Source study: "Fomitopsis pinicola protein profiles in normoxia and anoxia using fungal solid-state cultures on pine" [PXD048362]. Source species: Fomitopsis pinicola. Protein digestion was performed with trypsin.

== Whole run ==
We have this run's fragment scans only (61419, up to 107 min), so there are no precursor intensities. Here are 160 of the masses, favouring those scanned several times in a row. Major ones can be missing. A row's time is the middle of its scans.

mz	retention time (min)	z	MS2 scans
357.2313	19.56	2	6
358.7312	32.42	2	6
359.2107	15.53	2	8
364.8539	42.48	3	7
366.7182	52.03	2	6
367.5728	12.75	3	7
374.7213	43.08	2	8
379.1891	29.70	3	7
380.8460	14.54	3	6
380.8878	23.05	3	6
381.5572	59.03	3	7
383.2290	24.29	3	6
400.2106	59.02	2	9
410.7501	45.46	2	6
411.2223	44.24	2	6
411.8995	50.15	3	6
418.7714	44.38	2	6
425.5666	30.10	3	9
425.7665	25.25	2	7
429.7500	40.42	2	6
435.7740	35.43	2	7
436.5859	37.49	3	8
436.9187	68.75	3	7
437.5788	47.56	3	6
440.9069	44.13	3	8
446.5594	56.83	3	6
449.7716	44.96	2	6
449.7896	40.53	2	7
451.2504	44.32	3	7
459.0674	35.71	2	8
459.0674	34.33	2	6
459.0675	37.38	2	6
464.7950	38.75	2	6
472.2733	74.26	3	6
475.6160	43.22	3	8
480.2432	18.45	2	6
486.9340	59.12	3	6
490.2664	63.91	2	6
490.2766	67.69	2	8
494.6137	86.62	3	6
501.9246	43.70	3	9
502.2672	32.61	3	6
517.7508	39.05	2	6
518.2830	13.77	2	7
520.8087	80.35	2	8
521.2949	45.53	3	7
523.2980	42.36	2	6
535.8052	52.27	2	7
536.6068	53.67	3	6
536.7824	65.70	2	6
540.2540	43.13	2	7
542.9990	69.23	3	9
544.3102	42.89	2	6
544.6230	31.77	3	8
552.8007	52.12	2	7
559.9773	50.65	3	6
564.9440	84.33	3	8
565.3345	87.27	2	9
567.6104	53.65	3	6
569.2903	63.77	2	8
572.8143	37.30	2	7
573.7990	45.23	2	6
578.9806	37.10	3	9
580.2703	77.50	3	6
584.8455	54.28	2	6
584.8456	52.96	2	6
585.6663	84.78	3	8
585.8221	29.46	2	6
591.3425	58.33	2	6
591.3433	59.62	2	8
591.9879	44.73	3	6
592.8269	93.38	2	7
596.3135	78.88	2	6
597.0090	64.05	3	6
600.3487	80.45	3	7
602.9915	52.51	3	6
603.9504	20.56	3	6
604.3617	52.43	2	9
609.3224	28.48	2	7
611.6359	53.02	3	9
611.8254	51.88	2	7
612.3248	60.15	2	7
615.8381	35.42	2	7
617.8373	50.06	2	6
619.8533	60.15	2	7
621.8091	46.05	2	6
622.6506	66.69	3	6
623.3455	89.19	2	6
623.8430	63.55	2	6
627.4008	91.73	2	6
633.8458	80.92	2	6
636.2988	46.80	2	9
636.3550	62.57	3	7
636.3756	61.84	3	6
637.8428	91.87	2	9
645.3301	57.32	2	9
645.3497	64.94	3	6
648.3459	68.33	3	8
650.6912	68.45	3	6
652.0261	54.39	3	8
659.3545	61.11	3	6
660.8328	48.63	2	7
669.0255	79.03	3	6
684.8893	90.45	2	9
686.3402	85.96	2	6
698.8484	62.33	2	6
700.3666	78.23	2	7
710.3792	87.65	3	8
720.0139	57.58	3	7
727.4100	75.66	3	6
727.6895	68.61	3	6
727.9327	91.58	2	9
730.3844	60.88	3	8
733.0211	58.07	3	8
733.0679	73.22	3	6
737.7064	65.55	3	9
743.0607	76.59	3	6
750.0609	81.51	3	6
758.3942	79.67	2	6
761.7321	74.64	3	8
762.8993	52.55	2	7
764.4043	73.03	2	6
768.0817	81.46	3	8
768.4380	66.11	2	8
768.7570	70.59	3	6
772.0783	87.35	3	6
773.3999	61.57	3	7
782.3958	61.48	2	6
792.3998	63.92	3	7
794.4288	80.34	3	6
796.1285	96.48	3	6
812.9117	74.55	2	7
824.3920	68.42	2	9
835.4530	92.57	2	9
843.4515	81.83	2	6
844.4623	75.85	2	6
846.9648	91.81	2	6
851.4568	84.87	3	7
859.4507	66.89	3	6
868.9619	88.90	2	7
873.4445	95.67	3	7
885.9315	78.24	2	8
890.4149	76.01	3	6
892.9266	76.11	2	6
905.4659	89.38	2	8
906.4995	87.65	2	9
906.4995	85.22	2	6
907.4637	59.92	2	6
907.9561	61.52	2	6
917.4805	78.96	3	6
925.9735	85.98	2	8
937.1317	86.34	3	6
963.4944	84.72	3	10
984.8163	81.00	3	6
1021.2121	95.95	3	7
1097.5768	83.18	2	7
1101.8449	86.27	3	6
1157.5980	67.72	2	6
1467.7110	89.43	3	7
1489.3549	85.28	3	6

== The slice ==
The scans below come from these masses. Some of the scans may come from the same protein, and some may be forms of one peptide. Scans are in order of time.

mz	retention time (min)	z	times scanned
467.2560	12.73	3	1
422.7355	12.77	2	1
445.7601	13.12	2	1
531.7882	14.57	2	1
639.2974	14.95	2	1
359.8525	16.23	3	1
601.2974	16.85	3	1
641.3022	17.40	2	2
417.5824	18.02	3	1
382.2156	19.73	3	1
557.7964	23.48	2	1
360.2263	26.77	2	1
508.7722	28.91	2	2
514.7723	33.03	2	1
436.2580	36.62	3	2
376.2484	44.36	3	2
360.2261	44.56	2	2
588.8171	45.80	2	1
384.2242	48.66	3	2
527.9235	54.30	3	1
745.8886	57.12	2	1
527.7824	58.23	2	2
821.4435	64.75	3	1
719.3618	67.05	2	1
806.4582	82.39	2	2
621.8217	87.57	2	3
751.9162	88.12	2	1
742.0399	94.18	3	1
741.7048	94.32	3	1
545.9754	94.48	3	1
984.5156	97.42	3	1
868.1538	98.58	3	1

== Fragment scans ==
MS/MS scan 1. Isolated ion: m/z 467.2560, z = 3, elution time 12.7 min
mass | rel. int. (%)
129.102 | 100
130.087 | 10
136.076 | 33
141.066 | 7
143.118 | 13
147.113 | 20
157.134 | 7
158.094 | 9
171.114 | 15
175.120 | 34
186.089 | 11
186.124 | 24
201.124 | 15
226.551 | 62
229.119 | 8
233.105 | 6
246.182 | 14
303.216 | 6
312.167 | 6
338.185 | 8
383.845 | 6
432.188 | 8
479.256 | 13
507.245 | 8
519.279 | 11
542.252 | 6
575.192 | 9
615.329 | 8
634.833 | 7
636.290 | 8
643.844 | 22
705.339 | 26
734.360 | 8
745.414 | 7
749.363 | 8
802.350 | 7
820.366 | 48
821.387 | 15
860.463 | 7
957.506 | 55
Candidate sequences:
1. LGSGKPDAEEIKR 0.99
Source protein: protein kinase C (FOMPIDRAFT_1112130, S8EJ91, Fomitopsis schrenkii)
Marked peaks:
| m/z | ion |
|---|---|
| 175.120 | y1 |
| 303.216 | y2 |
| 745.414 | y6 |
| 860.463 | y7 |
| 957.506 | y8 |
| 479.256 | y8++ |
| 615.329 | y11++ |
| 643.844 | y12++ |
| 171.114 | b2 |
| 158.094 | y1-NH3 |
| 634.833 | y12-H2O++ |
| 143.118 | a2 |

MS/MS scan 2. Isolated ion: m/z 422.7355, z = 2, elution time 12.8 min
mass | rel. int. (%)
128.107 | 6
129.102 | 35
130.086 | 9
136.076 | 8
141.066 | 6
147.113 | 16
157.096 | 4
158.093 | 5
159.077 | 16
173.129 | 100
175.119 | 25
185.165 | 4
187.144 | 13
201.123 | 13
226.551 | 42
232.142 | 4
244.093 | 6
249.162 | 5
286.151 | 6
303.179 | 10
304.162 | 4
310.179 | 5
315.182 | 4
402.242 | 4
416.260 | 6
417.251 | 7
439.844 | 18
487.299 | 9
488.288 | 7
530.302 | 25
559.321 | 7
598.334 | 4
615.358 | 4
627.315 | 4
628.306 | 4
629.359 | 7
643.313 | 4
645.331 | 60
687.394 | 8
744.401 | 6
Candidate sequences:
1. TGAQAIAGR 0.99
Source protein: Small ribosomal subunit protein uS2 (RPS0, S8FGR9, Fomitopsis schrenkii)
Marked peaks:
| m/z | ion |
|---|---|
| 175.119 | y1 |
| 232.142 | y2 |
| 303.179 | y3 |
| 416.260 | y4 |
| 487.299 | y5 |
| 615.358 | y6 |
| 159.077 | b2 |
| 158.093 | y1-NH3 |
| 286.151 | y3-NH3 |
| 598.334 | y6-NH3 |
| 141.066 | b2-H2O |

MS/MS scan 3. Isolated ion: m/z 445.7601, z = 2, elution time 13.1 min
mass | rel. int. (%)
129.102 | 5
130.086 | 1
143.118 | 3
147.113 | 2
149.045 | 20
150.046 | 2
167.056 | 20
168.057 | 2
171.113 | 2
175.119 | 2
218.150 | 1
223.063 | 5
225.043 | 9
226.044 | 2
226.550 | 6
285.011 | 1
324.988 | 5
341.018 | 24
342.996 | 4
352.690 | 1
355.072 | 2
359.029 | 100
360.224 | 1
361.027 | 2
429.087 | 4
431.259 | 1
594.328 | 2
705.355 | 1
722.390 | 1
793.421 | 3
Candidate sequences:
1. KGIDKMAK 0.40
Source protein: protein kinase C (FOMPIDRAFT_1112130, S8EJ91, Fomitopsis schrenkii), if the peptide is right
Marked peaks:
| m/z | ion |
|---|---|
| 147.113 | y1 |
| 218.150 | y2 |
| 129.102 | y1-H2O |
| 130.086 | y1-NH3 |
Another precursor seems to contribute: VAQYAAAAK (2+, m/z 446.75): b2 171.113, y4 360.224, y5 431.259, y6 594.328, y8 793.421

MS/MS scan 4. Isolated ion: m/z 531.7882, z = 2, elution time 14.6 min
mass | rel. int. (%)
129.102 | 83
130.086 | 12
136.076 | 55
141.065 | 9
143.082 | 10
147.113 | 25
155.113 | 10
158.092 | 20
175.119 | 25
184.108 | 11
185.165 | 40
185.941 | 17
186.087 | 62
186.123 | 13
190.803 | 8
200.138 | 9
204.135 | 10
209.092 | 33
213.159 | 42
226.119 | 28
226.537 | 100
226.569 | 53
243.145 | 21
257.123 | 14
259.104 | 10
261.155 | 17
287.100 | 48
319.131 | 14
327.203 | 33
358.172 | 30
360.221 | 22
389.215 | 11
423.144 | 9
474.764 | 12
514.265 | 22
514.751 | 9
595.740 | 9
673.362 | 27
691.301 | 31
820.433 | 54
Candidate sequences:
1. NKFGNLQGGK 0.99
Source protein: RNA helicase (FOMPIDRAFT_1045103, S8EL22, Fomitopsis schrenkii)
Marked peaks:
| m/z | ion |
|---|---|
| 147.113 | y1 |
| 204.135 | y2 |
| 261.155 | y3 |
| 389.215 | y4 |
| 673.362 | y7 |
| 820.433 | y8 |
| 474.764 | y9++ |
| 243.145 | b2 |
| 129.102 | y1-H2O |
| 130.086 | y1-NH3 |
| 186.123 | y2-H2O |
| 226.119 | b2-NH3 |

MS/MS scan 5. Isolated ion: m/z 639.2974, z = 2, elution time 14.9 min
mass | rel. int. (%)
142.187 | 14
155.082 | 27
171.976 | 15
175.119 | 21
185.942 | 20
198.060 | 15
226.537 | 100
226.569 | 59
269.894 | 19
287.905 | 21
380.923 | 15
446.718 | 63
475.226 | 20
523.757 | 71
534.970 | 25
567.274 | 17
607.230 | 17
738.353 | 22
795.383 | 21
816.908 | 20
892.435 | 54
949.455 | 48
Candidate sequences:
1. SGSPGPGGTGYGQR 0.99
Source protein: protein kinase C (FOMPIDRAFT_1112130, S8EJ91, Fomitopsis schrenkii)
Marked peaks:
| m/z | ion |
|---|---|
| 175.119 | y1 |
| 738.353 | y7 |
| 795.383 | y8 |
| 892.435 | y9 |
| 446.718 | y9++ |
| 949.455 | y10 |
| 475.226 | y10++ |
| 523.757 | y11++ |
| 567.274 | y12++ |
| 155.082 | int. PG |

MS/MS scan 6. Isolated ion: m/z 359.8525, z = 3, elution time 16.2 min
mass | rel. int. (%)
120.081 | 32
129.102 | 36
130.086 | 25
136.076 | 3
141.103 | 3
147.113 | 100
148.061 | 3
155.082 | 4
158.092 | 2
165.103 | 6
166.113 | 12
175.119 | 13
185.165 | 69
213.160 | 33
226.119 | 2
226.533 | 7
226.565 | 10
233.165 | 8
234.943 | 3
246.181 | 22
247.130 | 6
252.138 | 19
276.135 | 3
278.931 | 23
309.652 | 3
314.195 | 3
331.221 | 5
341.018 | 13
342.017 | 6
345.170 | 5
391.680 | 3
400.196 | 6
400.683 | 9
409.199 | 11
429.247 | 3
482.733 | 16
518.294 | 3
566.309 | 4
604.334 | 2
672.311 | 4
Candidate sequences:
1. LFQADGDRR 0.99
Source protein: protein kinase C (FOMPIDRAFT_1112130, S8EJ91, Fomitopsis schrenkii)
Marked peaks:
| m/z | ion |
|---|---|
| 175.119 | y1 |
| 331.221 | y2 |
| 166.113 | y2++ |
| 252.138 | y4++ |
| 309.652 | y5++ |
| 345.170 | y6++ |
| 409.199 | y7++ |
| 482.733 | y8++ |
| 158.092 | y1-NH3 |
| 314.195 | y2-NH3 |
| 672.311 | y6-NH3 |
| 400.196 | y7-H2O++ |
| 400.683 | y7-NH3++ |
| 233.165 | a2 |
| 120.081 | imm(F) |

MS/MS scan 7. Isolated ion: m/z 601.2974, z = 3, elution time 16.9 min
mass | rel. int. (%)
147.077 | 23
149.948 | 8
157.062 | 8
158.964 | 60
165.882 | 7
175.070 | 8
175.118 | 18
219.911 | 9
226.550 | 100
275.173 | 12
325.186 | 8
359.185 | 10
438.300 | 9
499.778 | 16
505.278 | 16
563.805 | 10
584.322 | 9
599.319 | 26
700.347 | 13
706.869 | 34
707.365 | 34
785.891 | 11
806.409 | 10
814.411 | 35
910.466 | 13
Candidate sequences:
1. SSGGTSQAQAPLPDSSRR 0.99
Source protein: protein kinase C (FOMPIDRAFT_1112130, S8EJ91, Fomitopsis schrenkii)
Marked peaks:
| m/z | ion |
|---|---|
| 175.118 | y1 |
| 505.278 | y4 |
| 359.185 | y6++ |
| 499.778 | y9++ |
| 563.805 | y10++ |
| 599.319 | y11++ |
| 706.869 | y13++ |
| 785.891 | y15++ |
| 814.411 | y16++ |
| 175.070 | b2 |
| 700.347 | y6-NH3 |
| 910.466 | y8-NH3 |
| 157.062 | b2-H2O |
| 147.077 | a2 |
| 707.365 | y13++ 13C |

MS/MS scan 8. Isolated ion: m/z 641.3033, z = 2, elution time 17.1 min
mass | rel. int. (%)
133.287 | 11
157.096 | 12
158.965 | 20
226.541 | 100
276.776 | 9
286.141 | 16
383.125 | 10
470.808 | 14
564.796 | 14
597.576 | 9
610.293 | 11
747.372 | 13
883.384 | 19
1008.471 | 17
Candidate sequences:
1. VGELTGDSQM[+15.9949]TK 0.90
Source protein: RNA helicase (FOMPIDRAFT_1045103, S8EL22, Fomitopsis schrenkii)
Marked peaks:
| m/z | ion |
|---|---|
| 610.293 | y5 |
| 883.384 | y8 |
| 157.096 | b2 |
| 286.141 | b3 |

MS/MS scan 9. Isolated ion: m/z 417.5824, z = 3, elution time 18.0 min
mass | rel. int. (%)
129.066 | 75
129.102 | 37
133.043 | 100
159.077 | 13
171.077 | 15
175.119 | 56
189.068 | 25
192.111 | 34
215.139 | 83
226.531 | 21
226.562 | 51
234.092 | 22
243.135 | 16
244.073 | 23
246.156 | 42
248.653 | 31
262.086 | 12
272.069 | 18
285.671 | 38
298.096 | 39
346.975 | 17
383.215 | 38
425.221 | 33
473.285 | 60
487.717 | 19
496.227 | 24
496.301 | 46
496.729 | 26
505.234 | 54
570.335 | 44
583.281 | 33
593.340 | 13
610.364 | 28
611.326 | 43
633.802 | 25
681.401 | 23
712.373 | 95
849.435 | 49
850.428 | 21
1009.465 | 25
Candidate sequences:
1. KRPLDAPGGLAR 0.90
Source protein: protein kinase C (FOMPIDRAFT_1112130, S8EJ91, Fomitopsis schrenkii)
Marked peaks:
| m/z | ion |
|---|---|
| 175.119 | y1 |
| 246.156 | y2 |
| 473.285 | y5 |
| 570.335 | y6 |
| 285.671 | y6++ |
| 610.364 | b5 |
| 681.401 | b6 |
| 593.340 | b5-NH3 |

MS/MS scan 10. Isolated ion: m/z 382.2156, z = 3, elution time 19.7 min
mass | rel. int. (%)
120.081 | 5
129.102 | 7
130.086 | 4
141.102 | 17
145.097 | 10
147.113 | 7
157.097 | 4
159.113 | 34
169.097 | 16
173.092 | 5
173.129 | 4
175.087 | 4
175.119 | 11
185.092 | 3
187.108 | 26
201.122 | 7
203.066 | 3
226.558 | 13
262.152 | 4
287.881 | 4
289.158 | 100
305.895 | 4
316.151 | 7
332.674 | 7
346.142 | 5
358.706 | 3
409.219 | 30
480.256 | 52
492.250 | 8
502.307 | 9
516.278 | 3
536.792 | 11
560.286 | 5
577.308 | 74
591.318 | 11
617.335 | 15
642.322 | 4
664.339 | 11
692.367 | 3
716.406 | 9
Candidate sequences:
1. ISDLVDAQRK 0.90
Source protein: protein kinase C (FOMPIDRAFT_1112130, S8EJ91, Fomitopsis schrenkii)
Marked peaks:
| m/z | ion |
|---|---|
| 147.113 | y1 |
| 502.307 | y4 |
| 617.335 | y5 |
| 716.406 | y6 |
| 358.706 | y6++ |
| 516.278 | y9++ |
| 201.122 | b2 |
| 316.151 | b3 |
| 129.102 | y1-H2O |
| 130.086 | y1-NH3 |
| 173.129 | a2 |

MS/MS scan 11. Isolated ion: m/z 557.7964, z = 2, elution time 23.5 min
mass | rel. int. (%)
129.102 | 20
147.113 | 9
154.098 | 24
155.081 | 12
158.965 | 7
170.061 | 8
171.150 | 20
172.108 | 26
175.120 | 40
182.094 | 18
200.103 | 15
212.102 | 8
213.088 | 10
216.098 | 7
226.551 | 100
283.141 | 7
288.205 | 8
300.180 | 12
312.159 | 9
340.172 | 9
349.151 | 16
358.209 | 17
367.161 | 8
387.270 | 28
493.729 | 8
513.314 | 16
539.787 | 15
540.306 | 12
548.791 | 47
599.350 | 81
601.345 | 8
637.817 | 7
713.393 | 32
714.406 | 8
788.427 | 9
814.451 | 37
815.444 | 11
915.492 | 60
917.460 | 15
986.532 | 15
Candidate sequences:
1. QATTNPDVLR 0.99
Source protein: protein kinase C (FOMPIDRAFT_1112130, S8EJ91, Fomitopsis schrenkii)
Marked peaks:
| m/z | ion |
|---|---|
| 175.120 | y1 |
| 288.205 | y2 |
| 387.270 | y3 |
| 599.350 | y5 |
| 300.180 | y5++ |
| 713.393 | y6 |
| 814.451 | y7 |
| 915.492 | y8 |
| 986.532 | y9 |
| 200.103 | b2 |
| 182.094 | b2-H2O |
| 283.141 | b3-H2O |
| 172.108 | a2 |
| 548.791 | p-H2O++ |
| 212.102 | int. NP |
| 213.088 | int. PD |
| 216.098 | int. TN |
| 312.159 | int. PDV |

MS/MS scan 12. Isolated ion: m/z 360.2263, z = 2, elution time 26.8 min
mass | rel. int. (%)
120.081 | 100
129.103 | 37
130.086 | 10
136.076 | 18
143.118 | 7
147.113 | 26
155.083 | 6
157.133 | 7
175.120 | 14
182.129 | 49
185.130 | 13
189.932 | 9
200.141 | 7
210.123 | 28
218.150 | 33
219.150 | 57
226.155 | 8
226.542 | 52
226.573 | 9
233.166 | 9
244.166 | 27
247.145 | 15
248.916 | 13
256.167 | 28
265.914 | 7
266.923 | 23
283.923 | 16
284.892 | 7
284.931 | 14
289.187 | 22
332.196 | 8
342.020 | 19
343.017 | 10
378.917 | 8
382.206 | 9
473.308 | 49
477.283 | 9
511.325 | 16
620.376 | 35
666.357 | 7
Candidate sequences:
1. VFLAAAK 0.85
Source protein: protein kinase C (FOMPIDRAFT_1112130, S8EJ91, Fomitopsis schrenkii)
Marked peaks:
| m/z | ion |
|---|---|
| 147.113 | y1 |
| 218.150 | y2 |
| 289.187 | y3 |
| 473.308 | y5 |
| 620.376 | y6 |
| 247.145 | b2 |
| 129.103 | y1-H2O |
| 130.086 | y1-NH3 |
| 200.141 | y2-H2O |
| 219.150 | a2 |
| 157.133 | int. LA-CO |
| 185.130 | int. LA |
| 256.167 | int. LAA |
| 332.196 | int. FLA |
| 120.081 | imm(F) |

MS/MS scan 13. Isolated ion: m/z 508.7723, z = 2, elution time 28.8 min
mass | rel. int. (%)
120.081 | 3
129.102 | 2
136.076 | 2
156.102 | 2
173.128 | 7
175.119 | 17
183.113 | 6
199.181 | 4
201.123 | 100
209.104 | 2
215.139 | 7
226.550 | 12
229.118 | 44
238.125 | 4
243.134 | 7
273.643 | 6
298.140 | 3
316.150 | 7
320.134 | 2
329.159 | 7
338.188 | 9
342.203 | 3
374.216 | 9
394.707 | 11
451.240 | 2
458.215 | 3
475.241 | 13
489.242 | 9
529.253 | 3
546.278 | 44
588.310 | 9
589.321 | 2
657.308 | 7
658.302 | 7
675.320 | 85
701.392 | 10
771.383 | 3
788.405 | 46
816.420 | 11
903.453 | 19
Against scan 10, this peptide measures about 128.09 Da lighter. Recurring here: scan 10's b2 and b3. Shifted by that mass: that scan's y4 to 374.216 (y3 here), y5 to 489.242 (y4 here), y6 to 588.310 (y5 here).
Candidate sequences:
1. ISDLVDAQR 0.99
Source protein: protein kinase C (FOMPIDRAFT_1112130, S8EJ91, Fomitopsis schrenkii)
Marked peaks:
| m/z | ion |
|---|---|
| 175.119 | y1 |
| 374.216 | y3 |
| 489.242 | y4 |
| 588.310 | y5 |
| 701.392 | y6 |
| 816.420 | y7 |
| 903.453 | y8 |
| 201.123 | b2 |
| 316.150 | b3 |
| 183.113 | b2-H2O |
| 298.140 | b3-H2O |
| 173.128 | a2 |
Another precursor seems to contribute: DLIEAHYR (2+, m/z 508.76): b2 229.118, b3 342.203, y3 475.241, y4 546.278, y5 675.320, y6 788.405

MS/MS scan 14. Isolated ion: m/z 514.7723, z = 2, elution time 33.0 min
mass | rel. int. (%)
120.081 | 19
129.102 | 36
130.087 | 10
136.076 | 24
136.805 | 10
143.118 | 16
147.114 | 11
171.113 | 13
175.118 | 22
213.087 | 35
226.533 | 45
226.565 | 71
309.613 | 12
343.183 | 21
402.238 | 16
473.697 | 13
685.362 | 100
Candidate sequences: no reliable match

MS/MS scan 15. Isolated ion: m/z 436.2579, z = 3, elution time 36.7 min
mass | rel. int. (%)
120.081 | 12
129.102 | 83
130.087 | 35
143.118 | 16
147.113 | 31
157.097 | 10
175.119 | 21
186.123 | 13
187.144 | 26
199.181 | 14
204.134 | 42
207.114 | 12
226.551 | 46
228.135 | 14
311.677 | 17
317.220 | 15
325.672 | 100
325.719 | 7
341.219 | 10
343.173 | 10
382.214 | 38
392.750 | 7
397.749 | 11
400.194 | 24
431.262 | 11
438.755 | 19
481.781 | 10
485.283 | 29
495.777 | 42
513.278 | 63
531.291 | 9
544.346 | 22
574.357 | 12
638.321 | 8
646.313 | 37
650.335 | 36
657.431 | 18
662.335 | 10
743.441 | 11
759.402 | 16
Candidate sequences:
1. RADGIHILNIGK 0.75
2. RADGIHIINIGK 0.25
The sequence fits with Ile and with Leu.
Source protein: Small ribosomal subunit protein uS2 (RPS0, S8FGR9, Fomitopsis schrenkii)
Marked peaks, taking the likeliest candidate:
| m/z | ion |
|---|---|
| 147.113 | y1 |
| 204.134 | y2 |
| 317.220 | y3 |
| 431.262 | y4 |
| 544.346 | y5 |
| 657.431 | y6 |
| 397.749 | y7++ |
| 343.173 | b3 |
| 400.194 | b4 |
| 513.278 | b5 |
| 650.335 | b6 |
| 325.672 | b6++ |
| 382.214 | b7++ |
| 438.755 | b8++ |
| 495.777 | b9++ |
| 129.102 | y1-H2O |
| 130.087 | y1-NH3 |
| 186.123 | y2-H2O |
| 485.283 | a5 |
| 228.135 | int. LN |
| 341.219 | int. ILN |

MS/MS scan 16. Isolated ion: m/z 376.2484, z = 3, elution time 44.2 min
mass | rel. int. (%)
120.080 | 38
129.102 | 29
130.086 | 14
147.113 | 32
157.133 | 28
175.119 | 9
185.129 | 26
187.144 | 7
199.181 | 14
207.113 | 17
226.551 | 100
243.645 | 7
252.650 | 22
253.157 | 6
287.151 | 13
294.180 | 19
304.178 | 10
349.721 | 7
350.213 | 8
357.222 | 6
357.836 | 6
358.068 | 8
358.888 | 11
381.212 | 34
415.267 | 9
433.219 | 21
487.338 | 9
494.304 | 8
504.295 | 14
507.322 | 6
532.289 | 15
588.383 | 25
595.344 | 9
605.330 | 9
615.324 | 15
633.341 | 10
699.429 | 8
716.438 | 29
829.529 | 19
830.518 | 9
Candidate sequences:
1. IALLQTALKR 0.99
Source protein: protein kinase C (FOMPIDRAFT_1112130, S8EJ91, Fomitopsis schrenkii)
Marked peaks:
| m/z | ion |
|---|---|
| 175.119 | y1 |
| 487.338 | y4 |
| 588.383 | y5 |
| 716.438 | y6 |
| 829.529 | y7 |
| 415.267 | y7++ |
| 507.322 | y9++ |
| 185.129 | b2 |
| 349.721 | y6-H2O++ |
| 350.213 | y6-NH3++ |
| 157.133 | a2 |
Another precursor seems to contribute: FREVTLSFK (3+, m/z 376.21): y1 147.113, y2 294.180, b2 304.178, y3 381.212, b3 433.219, b4 532.289, y5 595.344, b5 633.341

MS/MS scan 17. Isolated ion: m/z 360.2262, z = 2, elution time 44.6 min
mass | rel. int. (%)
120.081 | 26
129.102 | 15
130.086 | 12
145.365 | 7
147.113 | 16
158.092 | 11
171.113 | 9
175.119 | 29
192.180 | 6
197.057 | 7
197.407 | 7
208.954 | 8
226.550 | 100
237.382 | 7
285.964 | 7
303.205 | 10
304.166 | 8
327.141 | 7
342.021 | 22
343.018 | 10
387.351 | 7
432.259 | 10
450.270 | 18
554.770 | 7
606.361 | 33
Candidate sequences:
1. LGVFGVK 0.98
Source protein: RNA helicase (FOMPIDRAFT_1045103, S8EL22, Fomitopsis schrenkii)
Marked peaks:
| m/z | ion |
|---|---|
| 147.113 | y1 |
| 303.205 | y3 |
| 450.270 | y4 |
| 606.361 | y6 |
| 171.113 | b2 |
| 129.102 | y1-H2O |
| 130.086 | y1-NH3 |
| 432.259 | y4-H2O |
| 304.166 | int. GVF |
| 120.081 | imm(F) |

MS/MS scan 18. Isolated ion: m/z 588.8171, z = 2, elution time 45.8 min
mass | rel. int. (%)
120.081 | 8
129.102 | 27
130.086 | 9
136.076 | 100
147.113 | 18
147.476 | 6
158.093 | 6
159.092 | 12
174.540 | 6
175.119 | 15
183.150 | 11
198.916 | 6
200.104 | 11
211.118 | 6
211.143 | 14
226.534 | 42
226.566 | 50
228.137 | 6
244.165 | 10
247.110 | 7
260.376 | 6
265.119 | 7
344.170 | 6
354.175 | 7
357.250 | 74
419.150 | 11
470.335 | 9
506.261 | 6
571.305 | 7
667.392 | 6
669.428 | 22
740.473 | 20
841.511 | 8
Candidate sequences:
1. GDYTAGAAIPIK 0.99
Source protein: RNA helicase (FOMPIDRAFT_1045103, S8EL22, Fomitopsis schrenkii)
Marked peaks:
| m/z | ion |
|---|---|
| 147.113 | y1 |
| 357.250 | y3 |
| 470.335 | y4 |
| 669.428 | y7 |
| 740.473 | y8 |
| 841.511 | y9 |
| 129.102 | y1-H2O |
| 130.086 | y1-NH3 |
| 419.150 | b4-H2O |
| 183.150 | int. IP-CO |
| 200.104 | int. AGA |
| 211.143 | int. IP |
| 247.110 | int. YT-H2O |
| 265.119 | int. YT |
| 136.076 | imm(Y) |

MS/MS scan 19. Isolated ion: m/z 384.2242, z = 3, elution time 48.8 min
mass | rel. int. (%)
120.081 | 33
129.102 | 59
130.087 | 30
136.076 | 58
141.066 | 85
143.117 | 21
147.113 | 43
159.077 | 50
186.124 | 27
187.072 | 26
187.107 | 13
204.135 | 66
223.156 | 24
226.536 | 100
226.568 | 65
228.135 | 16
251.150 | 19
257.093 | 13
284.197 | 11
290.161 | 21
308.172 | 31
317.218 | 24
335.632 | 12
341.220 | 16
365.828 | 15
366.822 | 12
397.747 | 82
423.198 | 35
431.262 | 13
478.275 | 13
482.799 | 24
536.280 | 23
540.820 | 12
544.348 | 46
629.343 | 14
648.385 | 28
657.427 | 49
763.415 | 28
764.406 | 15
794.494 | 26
Candidate sequences:
1. ADGIHILNIGK 0.75
2. ADGIHIINIGK 0.25
The sequence fits with Ile and with Leu.
Source protein: Small ribosomal subunit protein uS2 (RPS0, S8FGR9, Fomitopsis schrenkii)
Marked peaks, taking the likeliest candidate:
| m/z | ion |
|---|---|
| 147.113 | y1 |
| 204.135 | y2 |
| 317.218 | y3 |
| 431.262 | y4 |
| 544.348 | y5 |
| 657.427 | y6 |
| 794.494 | y7 |
| 397.747 | y7++ |
| 482.799 | y9++ |
| 187.072 | b2 |
| 129.102 | y1-H2O |
| 130.087 | y1-NH3 |
| 186.124 | y2-H2O |
| 187.107 | y2-NH3 |
| 159.077 | a2 |
| 308.172 | int. GIH |
| 341.220 | int. ILN |
| 423.198 | int. DGIH |
| 478.275 | int. HILN |

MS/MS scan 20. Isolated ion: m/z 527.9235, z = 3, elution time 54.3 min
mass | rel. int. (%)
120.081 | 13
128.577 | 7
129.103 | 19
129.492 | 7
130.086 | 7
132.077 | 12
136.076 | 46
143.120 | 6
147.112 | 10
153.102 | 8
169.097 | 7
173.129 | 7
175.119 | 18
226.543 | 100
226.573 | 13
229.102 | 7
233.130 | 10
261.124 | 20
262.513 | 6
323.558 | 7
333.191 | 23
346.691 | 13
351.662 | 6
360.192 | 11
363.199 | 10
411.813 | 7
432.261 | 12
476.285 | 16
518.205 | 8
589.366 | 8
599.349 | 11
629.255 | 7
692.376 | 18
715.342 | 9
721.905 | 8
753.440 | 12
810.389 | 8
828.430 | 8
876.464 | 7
Candidate sequences:
1. NC[+57.0215]DKQMLPYVWK 0.90
Source protein: Small ribosomal subunit protein uS2 (RPS0, S8FGR9, Fomitopsis schrenkii)
Marked peaks:
| m/z | ion |
|---|---|
| 147.112 | y1 |
| 333.191 | y2 |
| 432.261 | y3 |
| 692.376 | y5 |
| 346.691 | y5++ |
| 518.205 | b4 |
| 129.103 | y1-H2O |
| 130.086 | y1-NH3 |
| 360.192 | int. PYV |
| 136.076 | imm(Y) |

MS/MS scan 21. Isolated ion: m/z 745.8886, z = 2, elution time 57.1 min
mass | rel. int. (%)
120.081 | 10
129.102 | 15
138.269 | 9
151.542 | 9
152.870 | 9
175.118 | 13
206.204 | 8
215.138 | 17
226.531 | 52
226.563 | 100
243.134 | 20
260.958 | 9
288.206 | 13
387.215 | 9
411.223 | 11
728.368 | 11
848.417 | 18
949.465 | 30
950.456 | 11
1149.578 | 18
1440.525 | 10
Candidate sequences:
1. EIVSLTGETSADLR 0.90
Source protein: RNA helicase (FOMPIDRAFT_1045103, S8EL22, Fomitopsis schrenkii)
Marked peaks:
| m/z | ion |
|---|---|
| 175.118 | y1 |
| 288.206 | y2 |
| 848.417 | y8 |
| 949.465 | y9 |
| 1149.578 | y11 |
| 243.134 | b2 |
| 411.223 | b4-H2O |
| 215.138 | a2 |

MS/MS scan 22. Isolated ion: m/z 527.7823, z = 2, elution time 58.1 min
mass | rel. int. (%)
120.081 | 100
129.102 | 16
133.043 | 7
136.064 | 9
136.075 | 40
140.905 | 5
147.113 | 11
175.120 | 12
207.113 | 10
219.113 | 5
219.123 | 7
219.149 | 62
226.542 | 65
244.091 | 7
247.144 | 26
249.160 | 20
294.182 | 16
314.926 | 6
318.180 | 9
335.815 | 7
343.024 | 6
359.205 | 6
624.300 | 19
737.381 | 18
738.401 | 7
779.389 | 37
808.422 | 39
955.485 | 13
Candidate sequences:
1. VFALSNEFK 0.99
Source protein: RNA helicase (FOMPIDRAFT_1045103, S8EL22, Fomitopsis schrenkii)
Marked peaks:
| m/z | ion |
|---|---|
| 147.113 | y1 |
| 294.182 | y2 |
| 624.300 | y5 |
| 737.381 | y6 |
| 808.422 | y7 |
| 955.485 | y8 |
| 247.144 | b2 |
| 318.180 | b3 |
| 129.102 | y1-H2O |
| 219.149 | a2 |
| 219.113 | int. FA |
| 244.091 | int. NE |
| 120.081 | imm(F) |

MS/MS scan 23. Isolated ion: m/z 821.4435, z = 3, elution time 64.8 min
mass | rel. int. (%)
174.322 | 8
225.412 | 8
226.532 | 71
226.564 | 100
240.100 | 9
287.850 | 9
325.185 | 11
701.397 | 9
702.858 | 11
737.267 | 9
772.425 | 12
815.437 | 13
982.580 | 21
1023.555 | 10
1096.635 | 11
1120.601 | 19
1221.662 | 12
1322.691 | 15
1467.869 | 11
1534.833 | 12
Candidate sequences:
1. QQISETQIIVTTPEKYDVITR 0.90
Source protein: RNA helicase (FOMPIDRAFT_1045103, S8EL22, Fomitopsis schrenkii)
Marked peaks:
| m/z | ion |
|---|---|
| 1023.555 | y8 |
| 1120.601 | y9 |
| 1221.662 | y10 |
| 1322.691 | y11 |
| 1534.833 | y13 |
| 702.858 | y12-NH3++ |
| 240.100 | b2-NH3 |
| 815.437 | p-H2O+++ |

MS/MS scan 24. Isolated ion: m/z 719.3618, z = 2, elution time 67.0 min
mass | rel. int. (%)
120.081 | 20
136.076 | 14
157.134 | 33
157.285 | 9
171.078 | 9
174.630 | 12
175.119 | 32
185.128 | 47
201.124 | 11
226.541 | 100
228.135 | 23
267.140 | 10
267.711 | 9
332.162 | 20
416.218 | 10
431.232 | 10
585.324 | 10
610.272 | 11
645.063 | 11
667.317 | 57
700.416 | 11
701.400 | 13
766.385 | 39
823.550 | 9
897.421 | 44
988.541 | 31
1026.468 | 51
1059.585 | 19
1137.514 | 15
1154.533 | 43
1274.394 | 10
Candidate sequences:
1. ALVQEMVGNFSSR 0.99
Source protein: RNA helicase (FOMPIDRAFT_1045103, S8EL22, Fomitopsis schrenkii)
Marked peaks:
| m/z | ion |
|---|---|
| 175.119 | y1 |
| 667.317 | y6 |
| 766.385 | y7 |
| 897.421 | y8 |
| 1026.468 | y9 |
| 1154.533 | y10 |
| 185.128 | b2 |
| 157.134 | a2 |
| 228.135 | int. VQ |
| 120.081 | imm(F) |

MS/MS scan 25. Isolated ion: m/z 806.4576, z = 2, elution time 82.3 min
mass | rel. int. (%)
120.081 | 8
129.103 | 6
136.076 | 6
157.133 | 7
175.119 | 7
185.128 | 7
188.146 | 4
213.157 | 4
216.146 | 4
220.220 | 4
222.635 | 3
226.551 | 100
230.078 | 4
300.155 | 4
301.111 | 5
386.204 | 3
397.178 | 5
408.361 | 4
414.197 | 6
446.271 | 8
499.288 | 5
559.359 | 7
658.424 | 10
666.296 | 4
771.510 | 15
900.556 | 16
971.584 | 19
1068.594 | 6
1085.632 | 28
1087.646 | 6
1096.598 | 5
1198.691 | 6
Candidate sequences:
1. LADNLNAEIVLGTIR 0.99
Source protein: RNA helicase (FOMPIDRAFT_1045103, S8EL22, Fomitopsis schrenkii)
Marked peaks:
| m/z | ion |
|---|---|
| 175.119 | y1 |
| 446.271 | y4 |
| 559.359 | y5 |
| 658.424 | y6 |
| 771.510 | y7 |
| 900.556 | y8 |
| 971.584 | y9 |
| 1085.632 | y10 |
| 185.128 | b2 |
| 300.155 | b3 |
| 414.197 | b4 |
| 1068.594 | y10-NH3 |
| 157.133 | a2 |
| 386.204 | a4 |
| 213.157 | int. IV |
| 230.078 | int. DN |
| 301.111 | int. ADN |

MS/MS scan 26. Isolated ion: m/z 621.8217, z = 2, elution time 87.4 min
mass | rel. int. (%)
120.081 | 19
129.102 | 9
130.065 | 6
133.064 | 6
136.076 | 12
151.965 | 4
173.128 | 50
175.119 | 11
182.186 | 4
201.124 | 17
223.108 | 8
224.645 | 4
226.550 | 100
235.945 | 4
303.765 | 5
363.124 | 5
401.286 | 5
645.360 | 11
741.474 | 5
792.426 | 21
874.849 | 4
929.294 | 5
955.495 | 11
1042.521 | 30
Candidate sequences:
1. SLSYFEDLLR 0.99
Source protein: protein kinase C (FOMPIDRAFT_1112130, S8EJ91, Fomitopsis schrenkii)
Marked peaks:
| m/z | ion |
|---|---|
| 175.119 | y1 |
| 401.286 | y3 |
| 645.360 | y5 |
| 792.426 | y6 |
| 955.495 | y7 |
| 1042.521 | y8 |
| 201.124 | b2 |
| 173.128 | a2 |
| 120.081 | imm(F) |
| 136.076 | imm(Y) |

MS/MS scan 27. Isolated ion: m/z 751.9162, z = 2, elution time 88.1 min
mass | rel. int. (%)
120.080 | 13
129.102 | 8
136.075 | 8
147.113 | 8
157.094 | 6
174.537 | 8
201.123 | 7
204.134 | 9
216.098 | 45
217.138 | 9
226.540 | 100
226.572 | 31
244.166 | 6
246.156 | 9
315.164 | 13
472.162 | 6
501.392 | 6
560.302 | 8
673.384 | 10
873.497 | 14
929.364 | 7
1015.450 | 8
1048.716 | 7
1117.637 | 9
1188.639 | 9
Candidate sequences:
1. TNVAMLTVLNELGK 0.99
Source protein: RNA helicase (FOMPIDRAFT_1045103, S8EL22, Fomitopsis schrenkii)
Marked peaks:
| m/z | ion |
|---|---|
| 147.113 | y1 |
| 204.134 | y2 |
| 560.302 | y5 |
| 673.384 | y6 |
| 873.497 | y8 |
| 1117.637 | y10 |
| 216.098 | b2 |
| 315.164 | b3 |
| 129.102 | y1-H2O |

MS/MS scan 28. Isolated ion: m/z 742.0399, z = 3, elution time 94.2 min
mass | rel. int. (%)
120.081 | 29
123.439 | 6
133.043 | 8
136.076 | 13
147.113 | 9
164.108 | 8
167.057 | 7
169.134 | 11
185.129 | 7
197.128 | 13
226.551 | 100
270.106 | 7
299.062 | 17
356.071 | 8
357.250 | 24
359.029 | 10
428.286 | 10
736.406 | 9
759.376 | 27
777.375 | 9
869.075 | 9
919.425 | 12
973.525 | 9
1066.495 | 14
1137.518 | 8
Candidate sequences:
1. EASYVNIPVIAFC[+57.0215]DTDAPLK with an M+1 precursor 0.90
Source protein: Small ribosomal subunit protein uS2 (RPS0, S8FGR9, Fomitopsis schrenkii)
Marked peaks:
| m/z | ion |
|---|---|
| 147.113 | y1 |
| 357.250 | y3 |
| 428.286 | y4 |
| 759.376 | y7 |
| 919.425 | y8 |
| 1066.495 | y9 |
| 1137.518 | y10 |
| 777.375 | b7 |
| 270.106 | b3-H2O |
| 169.134 | int. PV-CO |
| 185.129 | int. IA |
| 197.128 | int. PV |
| 120.081 | imm(F) |
| 133.043 | imm(C(cam)) |
| 136.076 | imm(Y) |

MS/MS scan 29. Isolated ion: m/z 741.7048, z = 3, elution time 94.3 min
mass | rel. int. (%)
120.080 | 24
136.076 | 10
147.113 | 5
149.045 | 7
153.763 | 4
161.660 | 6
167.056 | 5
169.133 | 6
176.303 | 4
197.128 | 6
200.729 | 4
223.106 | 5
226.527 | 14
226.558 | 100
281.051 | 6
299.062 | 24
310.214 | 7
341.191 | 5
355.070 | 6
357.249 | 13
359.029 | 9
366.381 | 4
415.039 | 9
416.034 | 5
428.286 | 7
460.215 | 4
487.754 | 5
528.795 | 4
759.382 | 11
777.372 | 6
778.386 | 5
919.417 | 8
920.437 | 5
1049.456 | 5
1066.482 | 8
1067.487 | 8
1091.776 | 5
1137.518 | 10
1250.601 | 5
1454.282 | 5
Candidate sequences:
1. EASYVNIPVIAFC[+57.0215]DTDAPLK 0.90
Source protein: Small ribosomal subunit protein uS2 (RPS0, S8FGR9, Fomitopsis schrenkii)
Marked peaks:
| m/z | ion |
|---|---|
| 147.113 | y1 |
| 357.249 | y3 |
| 428.286 | y4 |
| 759.382 | y7 |
| 919.417 | y8 |
| 460.215 | y8++ |
| 1066.482 | y9 |
| 1137.518 | y10 |
| 1250.601 | y11 |
| 777.372 | b7 |
| 1049.456 | y9-NH3 |
| 120.080 | imm(F) |
| 136.076 | imm(Y) |
| 1067.487 | y9 13C |

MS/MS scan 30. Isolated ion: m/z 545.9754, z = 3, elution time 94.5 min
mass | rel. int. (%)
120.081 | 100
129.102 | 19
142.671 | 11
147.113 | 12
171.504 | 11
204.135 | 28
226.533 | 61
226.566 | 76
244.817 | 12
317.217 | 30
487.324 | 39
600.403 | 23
Candidate sequences:
1. KVGLDDFNFLAVLGK 0.90
Source protein: protein kinase C (FOMPIDRAFT_1112130, S8EJ91, Fomitopsis schrenkii)
Marked peaks:
| m/z | ion |
|---|---|
| 147.113 | y1 |
| 204.135 | y2 |
| 317.217 | y3 |
| 487.324 | y5 |
| 600.403 | y6 |
| 129.102 | y1-H2O |
| 120.081 | imm(F) |

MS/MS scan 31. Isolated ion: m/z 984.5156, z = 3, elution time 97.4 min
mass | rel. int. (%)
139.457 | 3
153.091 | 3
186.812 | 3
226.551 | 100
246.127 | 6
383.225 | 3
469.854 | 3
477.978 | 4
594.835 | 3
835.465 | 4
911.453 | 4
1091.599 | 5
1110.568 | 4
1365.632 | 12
Candidate sequences:
1. QKPLAPDELVPITALPEWAQQGFSGMK 0.60
Source protein: RNA helicase (FOMPIDRAFT_1045103, S8EL22, Fomitopsis schrenkii), if the peptide is right
Marked peaks:
| m/z | ion |
|---|---|
| 1365.632 | y12 |
| 1091.599 | b10 |
| 594.835 | b11++ |

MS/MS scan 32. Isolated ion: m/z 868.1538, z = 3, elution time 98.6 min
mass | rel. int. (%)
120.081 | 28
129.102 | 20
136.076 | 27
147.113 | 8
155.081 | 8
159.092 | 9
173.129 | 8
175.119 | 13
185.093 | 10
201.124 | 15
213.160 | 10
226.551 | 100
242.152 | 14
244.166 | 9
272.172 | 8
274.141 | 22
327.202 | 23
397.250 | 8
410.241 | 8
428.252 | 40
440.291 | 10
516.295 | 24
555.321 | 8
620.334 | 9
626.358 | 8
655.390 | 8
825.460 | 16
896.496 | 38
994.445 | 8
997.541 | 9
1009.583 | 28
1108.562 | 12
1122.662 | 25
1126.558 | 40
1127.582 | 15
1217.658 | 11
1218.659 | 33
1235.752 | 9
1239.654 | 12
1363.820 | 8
Candidate sequences:
1. LPSVLAATDEEIQLLLAAQAHIGTK 0.90
Source protein: Small ribosomal subunit protein uS2 (RPS0, S8FGR9, Fomitopsis schrenkii)
Marked peaks:
| m/z | ion |
|---|---|
| 147.113 | y1 |
| 555.321 | y5 |
| 626.358 | y6 |
| 825.460 | y8 |
| 896.496 | y9 |
| 1009.583 | y10 |
| 1122.662 | y11 |
| 1235.752 | y12 |
| 1363.820 | y13 |
| 397.250 | b4 |
| 1126.558 | b11 |
| 1239.654 | b12 |
| 129.102 | y1-H2O |
| 201.124 | y4-NH3++ |
| 1108.562 | b11-H2O |

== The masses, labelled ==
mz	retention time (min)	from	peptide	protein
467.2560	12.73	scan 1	LGSGKPDAEEIKR	protein kinase C (S8EJ91)
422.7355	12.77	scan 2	TGAQAIAGR	RPS0
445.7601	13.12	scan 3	KGIDKMAK (only a guess)	protein kinase C (S8EJ91), if the peptide is right
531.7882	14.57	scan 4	NKFGNLQGGK	RNA helicase (S8EL22)
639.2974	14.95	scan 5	SGSPGPGGTGYGQR	protein kinase C (S8EJ91)
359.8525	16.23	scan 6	LFQADGDRR	protein kinase C (S8EJ91)
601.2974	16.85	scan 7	SSGGTSQAQAPLPDSSRR	protein kinase C (S8EJ91)
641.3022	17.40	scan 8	VGELTGDSQM[+15.9949]TK	RNA helicase (S8EL22)
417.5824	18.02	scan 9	KRPLDAPGGLAR	protein kinase C (S8EJ91)
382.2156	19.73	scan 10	ISDLVDAQRK	protein kinase C (S8EJ91)
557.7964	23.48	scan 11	QATTNPDVLR	protein kinase C (S8EJ91)
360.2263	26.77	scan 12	VFLAAAK	protein kinase C (S8EJ91)
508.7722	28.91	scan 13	ISDLVDAQR	protein kinase C (S8EJ91)
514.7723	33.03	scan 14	not assigned	-
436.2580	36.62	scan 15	RADGIHILNIGK (I or L uncertain)	RPS0
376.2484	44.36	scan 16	IALLQTALKR	protein kinase C (S8EJ91)
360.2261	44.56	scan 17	LGVFGVK	RNA helicase (S8EL22)
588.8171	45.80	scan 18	GDYTAGAAIPIK	RNA helicase (S8EL22)
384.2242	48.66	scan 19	ADGIHILNIGK (I or L uncertain)	RPS0
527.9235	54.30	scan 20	NC[+57.0215]DKQMLPYVWK	RPS0
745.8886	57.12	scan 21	EIVSLTGETSADLR	RNA helicase (S8EL22)
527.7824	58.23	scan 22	VFALSNEFK	RNA helicase (S8EL22)
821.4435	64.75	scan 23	QQISETQIIVTTPEKYDVITR	RNA helicase (S8EL22)
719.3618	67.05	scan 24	ALVQEMVGNFSSR	RNA helicase (S8EL22)
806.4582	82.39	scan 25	LADNLNAEIVLGTIR	RNA helicase (S8EL22)
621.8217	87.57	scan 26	SLSYFEDLLR	protein kinase C (S8EJ91)
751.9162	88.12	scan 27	TNVAMLTVLNELGK	RNA helicase (S8EL22)
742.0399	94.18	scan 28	EASYVNIPVIAFC[+57.0215]DTDAPLK with an M+1 precursor	RPS0
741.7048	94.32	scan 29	EASYVNIPVIAFC[+57.0215]DTDAPLK	RPS0
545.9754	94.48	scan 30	KVGLDDFNFLAVLGK	protein kinase C (S8EJ91)
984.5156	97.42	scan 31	QKPLAPDELVPITALPEWAQQGFSGMK (uncertain)	RNA helicase (S8EL22), if the peptide is right
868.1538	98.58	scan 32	LPSVLAATDEEIQLLLAAQAHIGTK	RPS0

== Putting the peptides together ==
- Scans 1, 5, 6, 7, 9, 10, 11, 12, 13, 16, 26 and 30: 12 peptides of protein kinase C (FOMPIDRAFT_1112130, S8EJ91, Fomitopsis schrenkii). These scans cover residues 44-53, 65-74, 92-105, 109-126, 198-206, 222-231, 356-365, 452-463, 781-795, 838-844 and 1030-1042 of its 1114 residues. Scan 3 may belong here too.
- Scans 2, 15, 19, 20, 28, 29 and 32: 6 peptides of Small ribosomal subunit protein uS2 (RPS0, S8FGR9, Fomitopsis schrenkii). These scans cover residues 5-41, 43-54, 95-103 and 137-156 of its 298 residues.
- Scans 4, 8, 17, 18, 21, 22, 23, 24, 25 and 27: 10 peptides of RNA helicase (FOMPIDRAFT_1045103, S8EL22, Fomitopsis schrenkii). These scans cover residues 525-538, 562-614, 913-927, 1033-1041, 1411-1434 and 2043-2054 of its 2165 residues. Scan 31 may belong here too.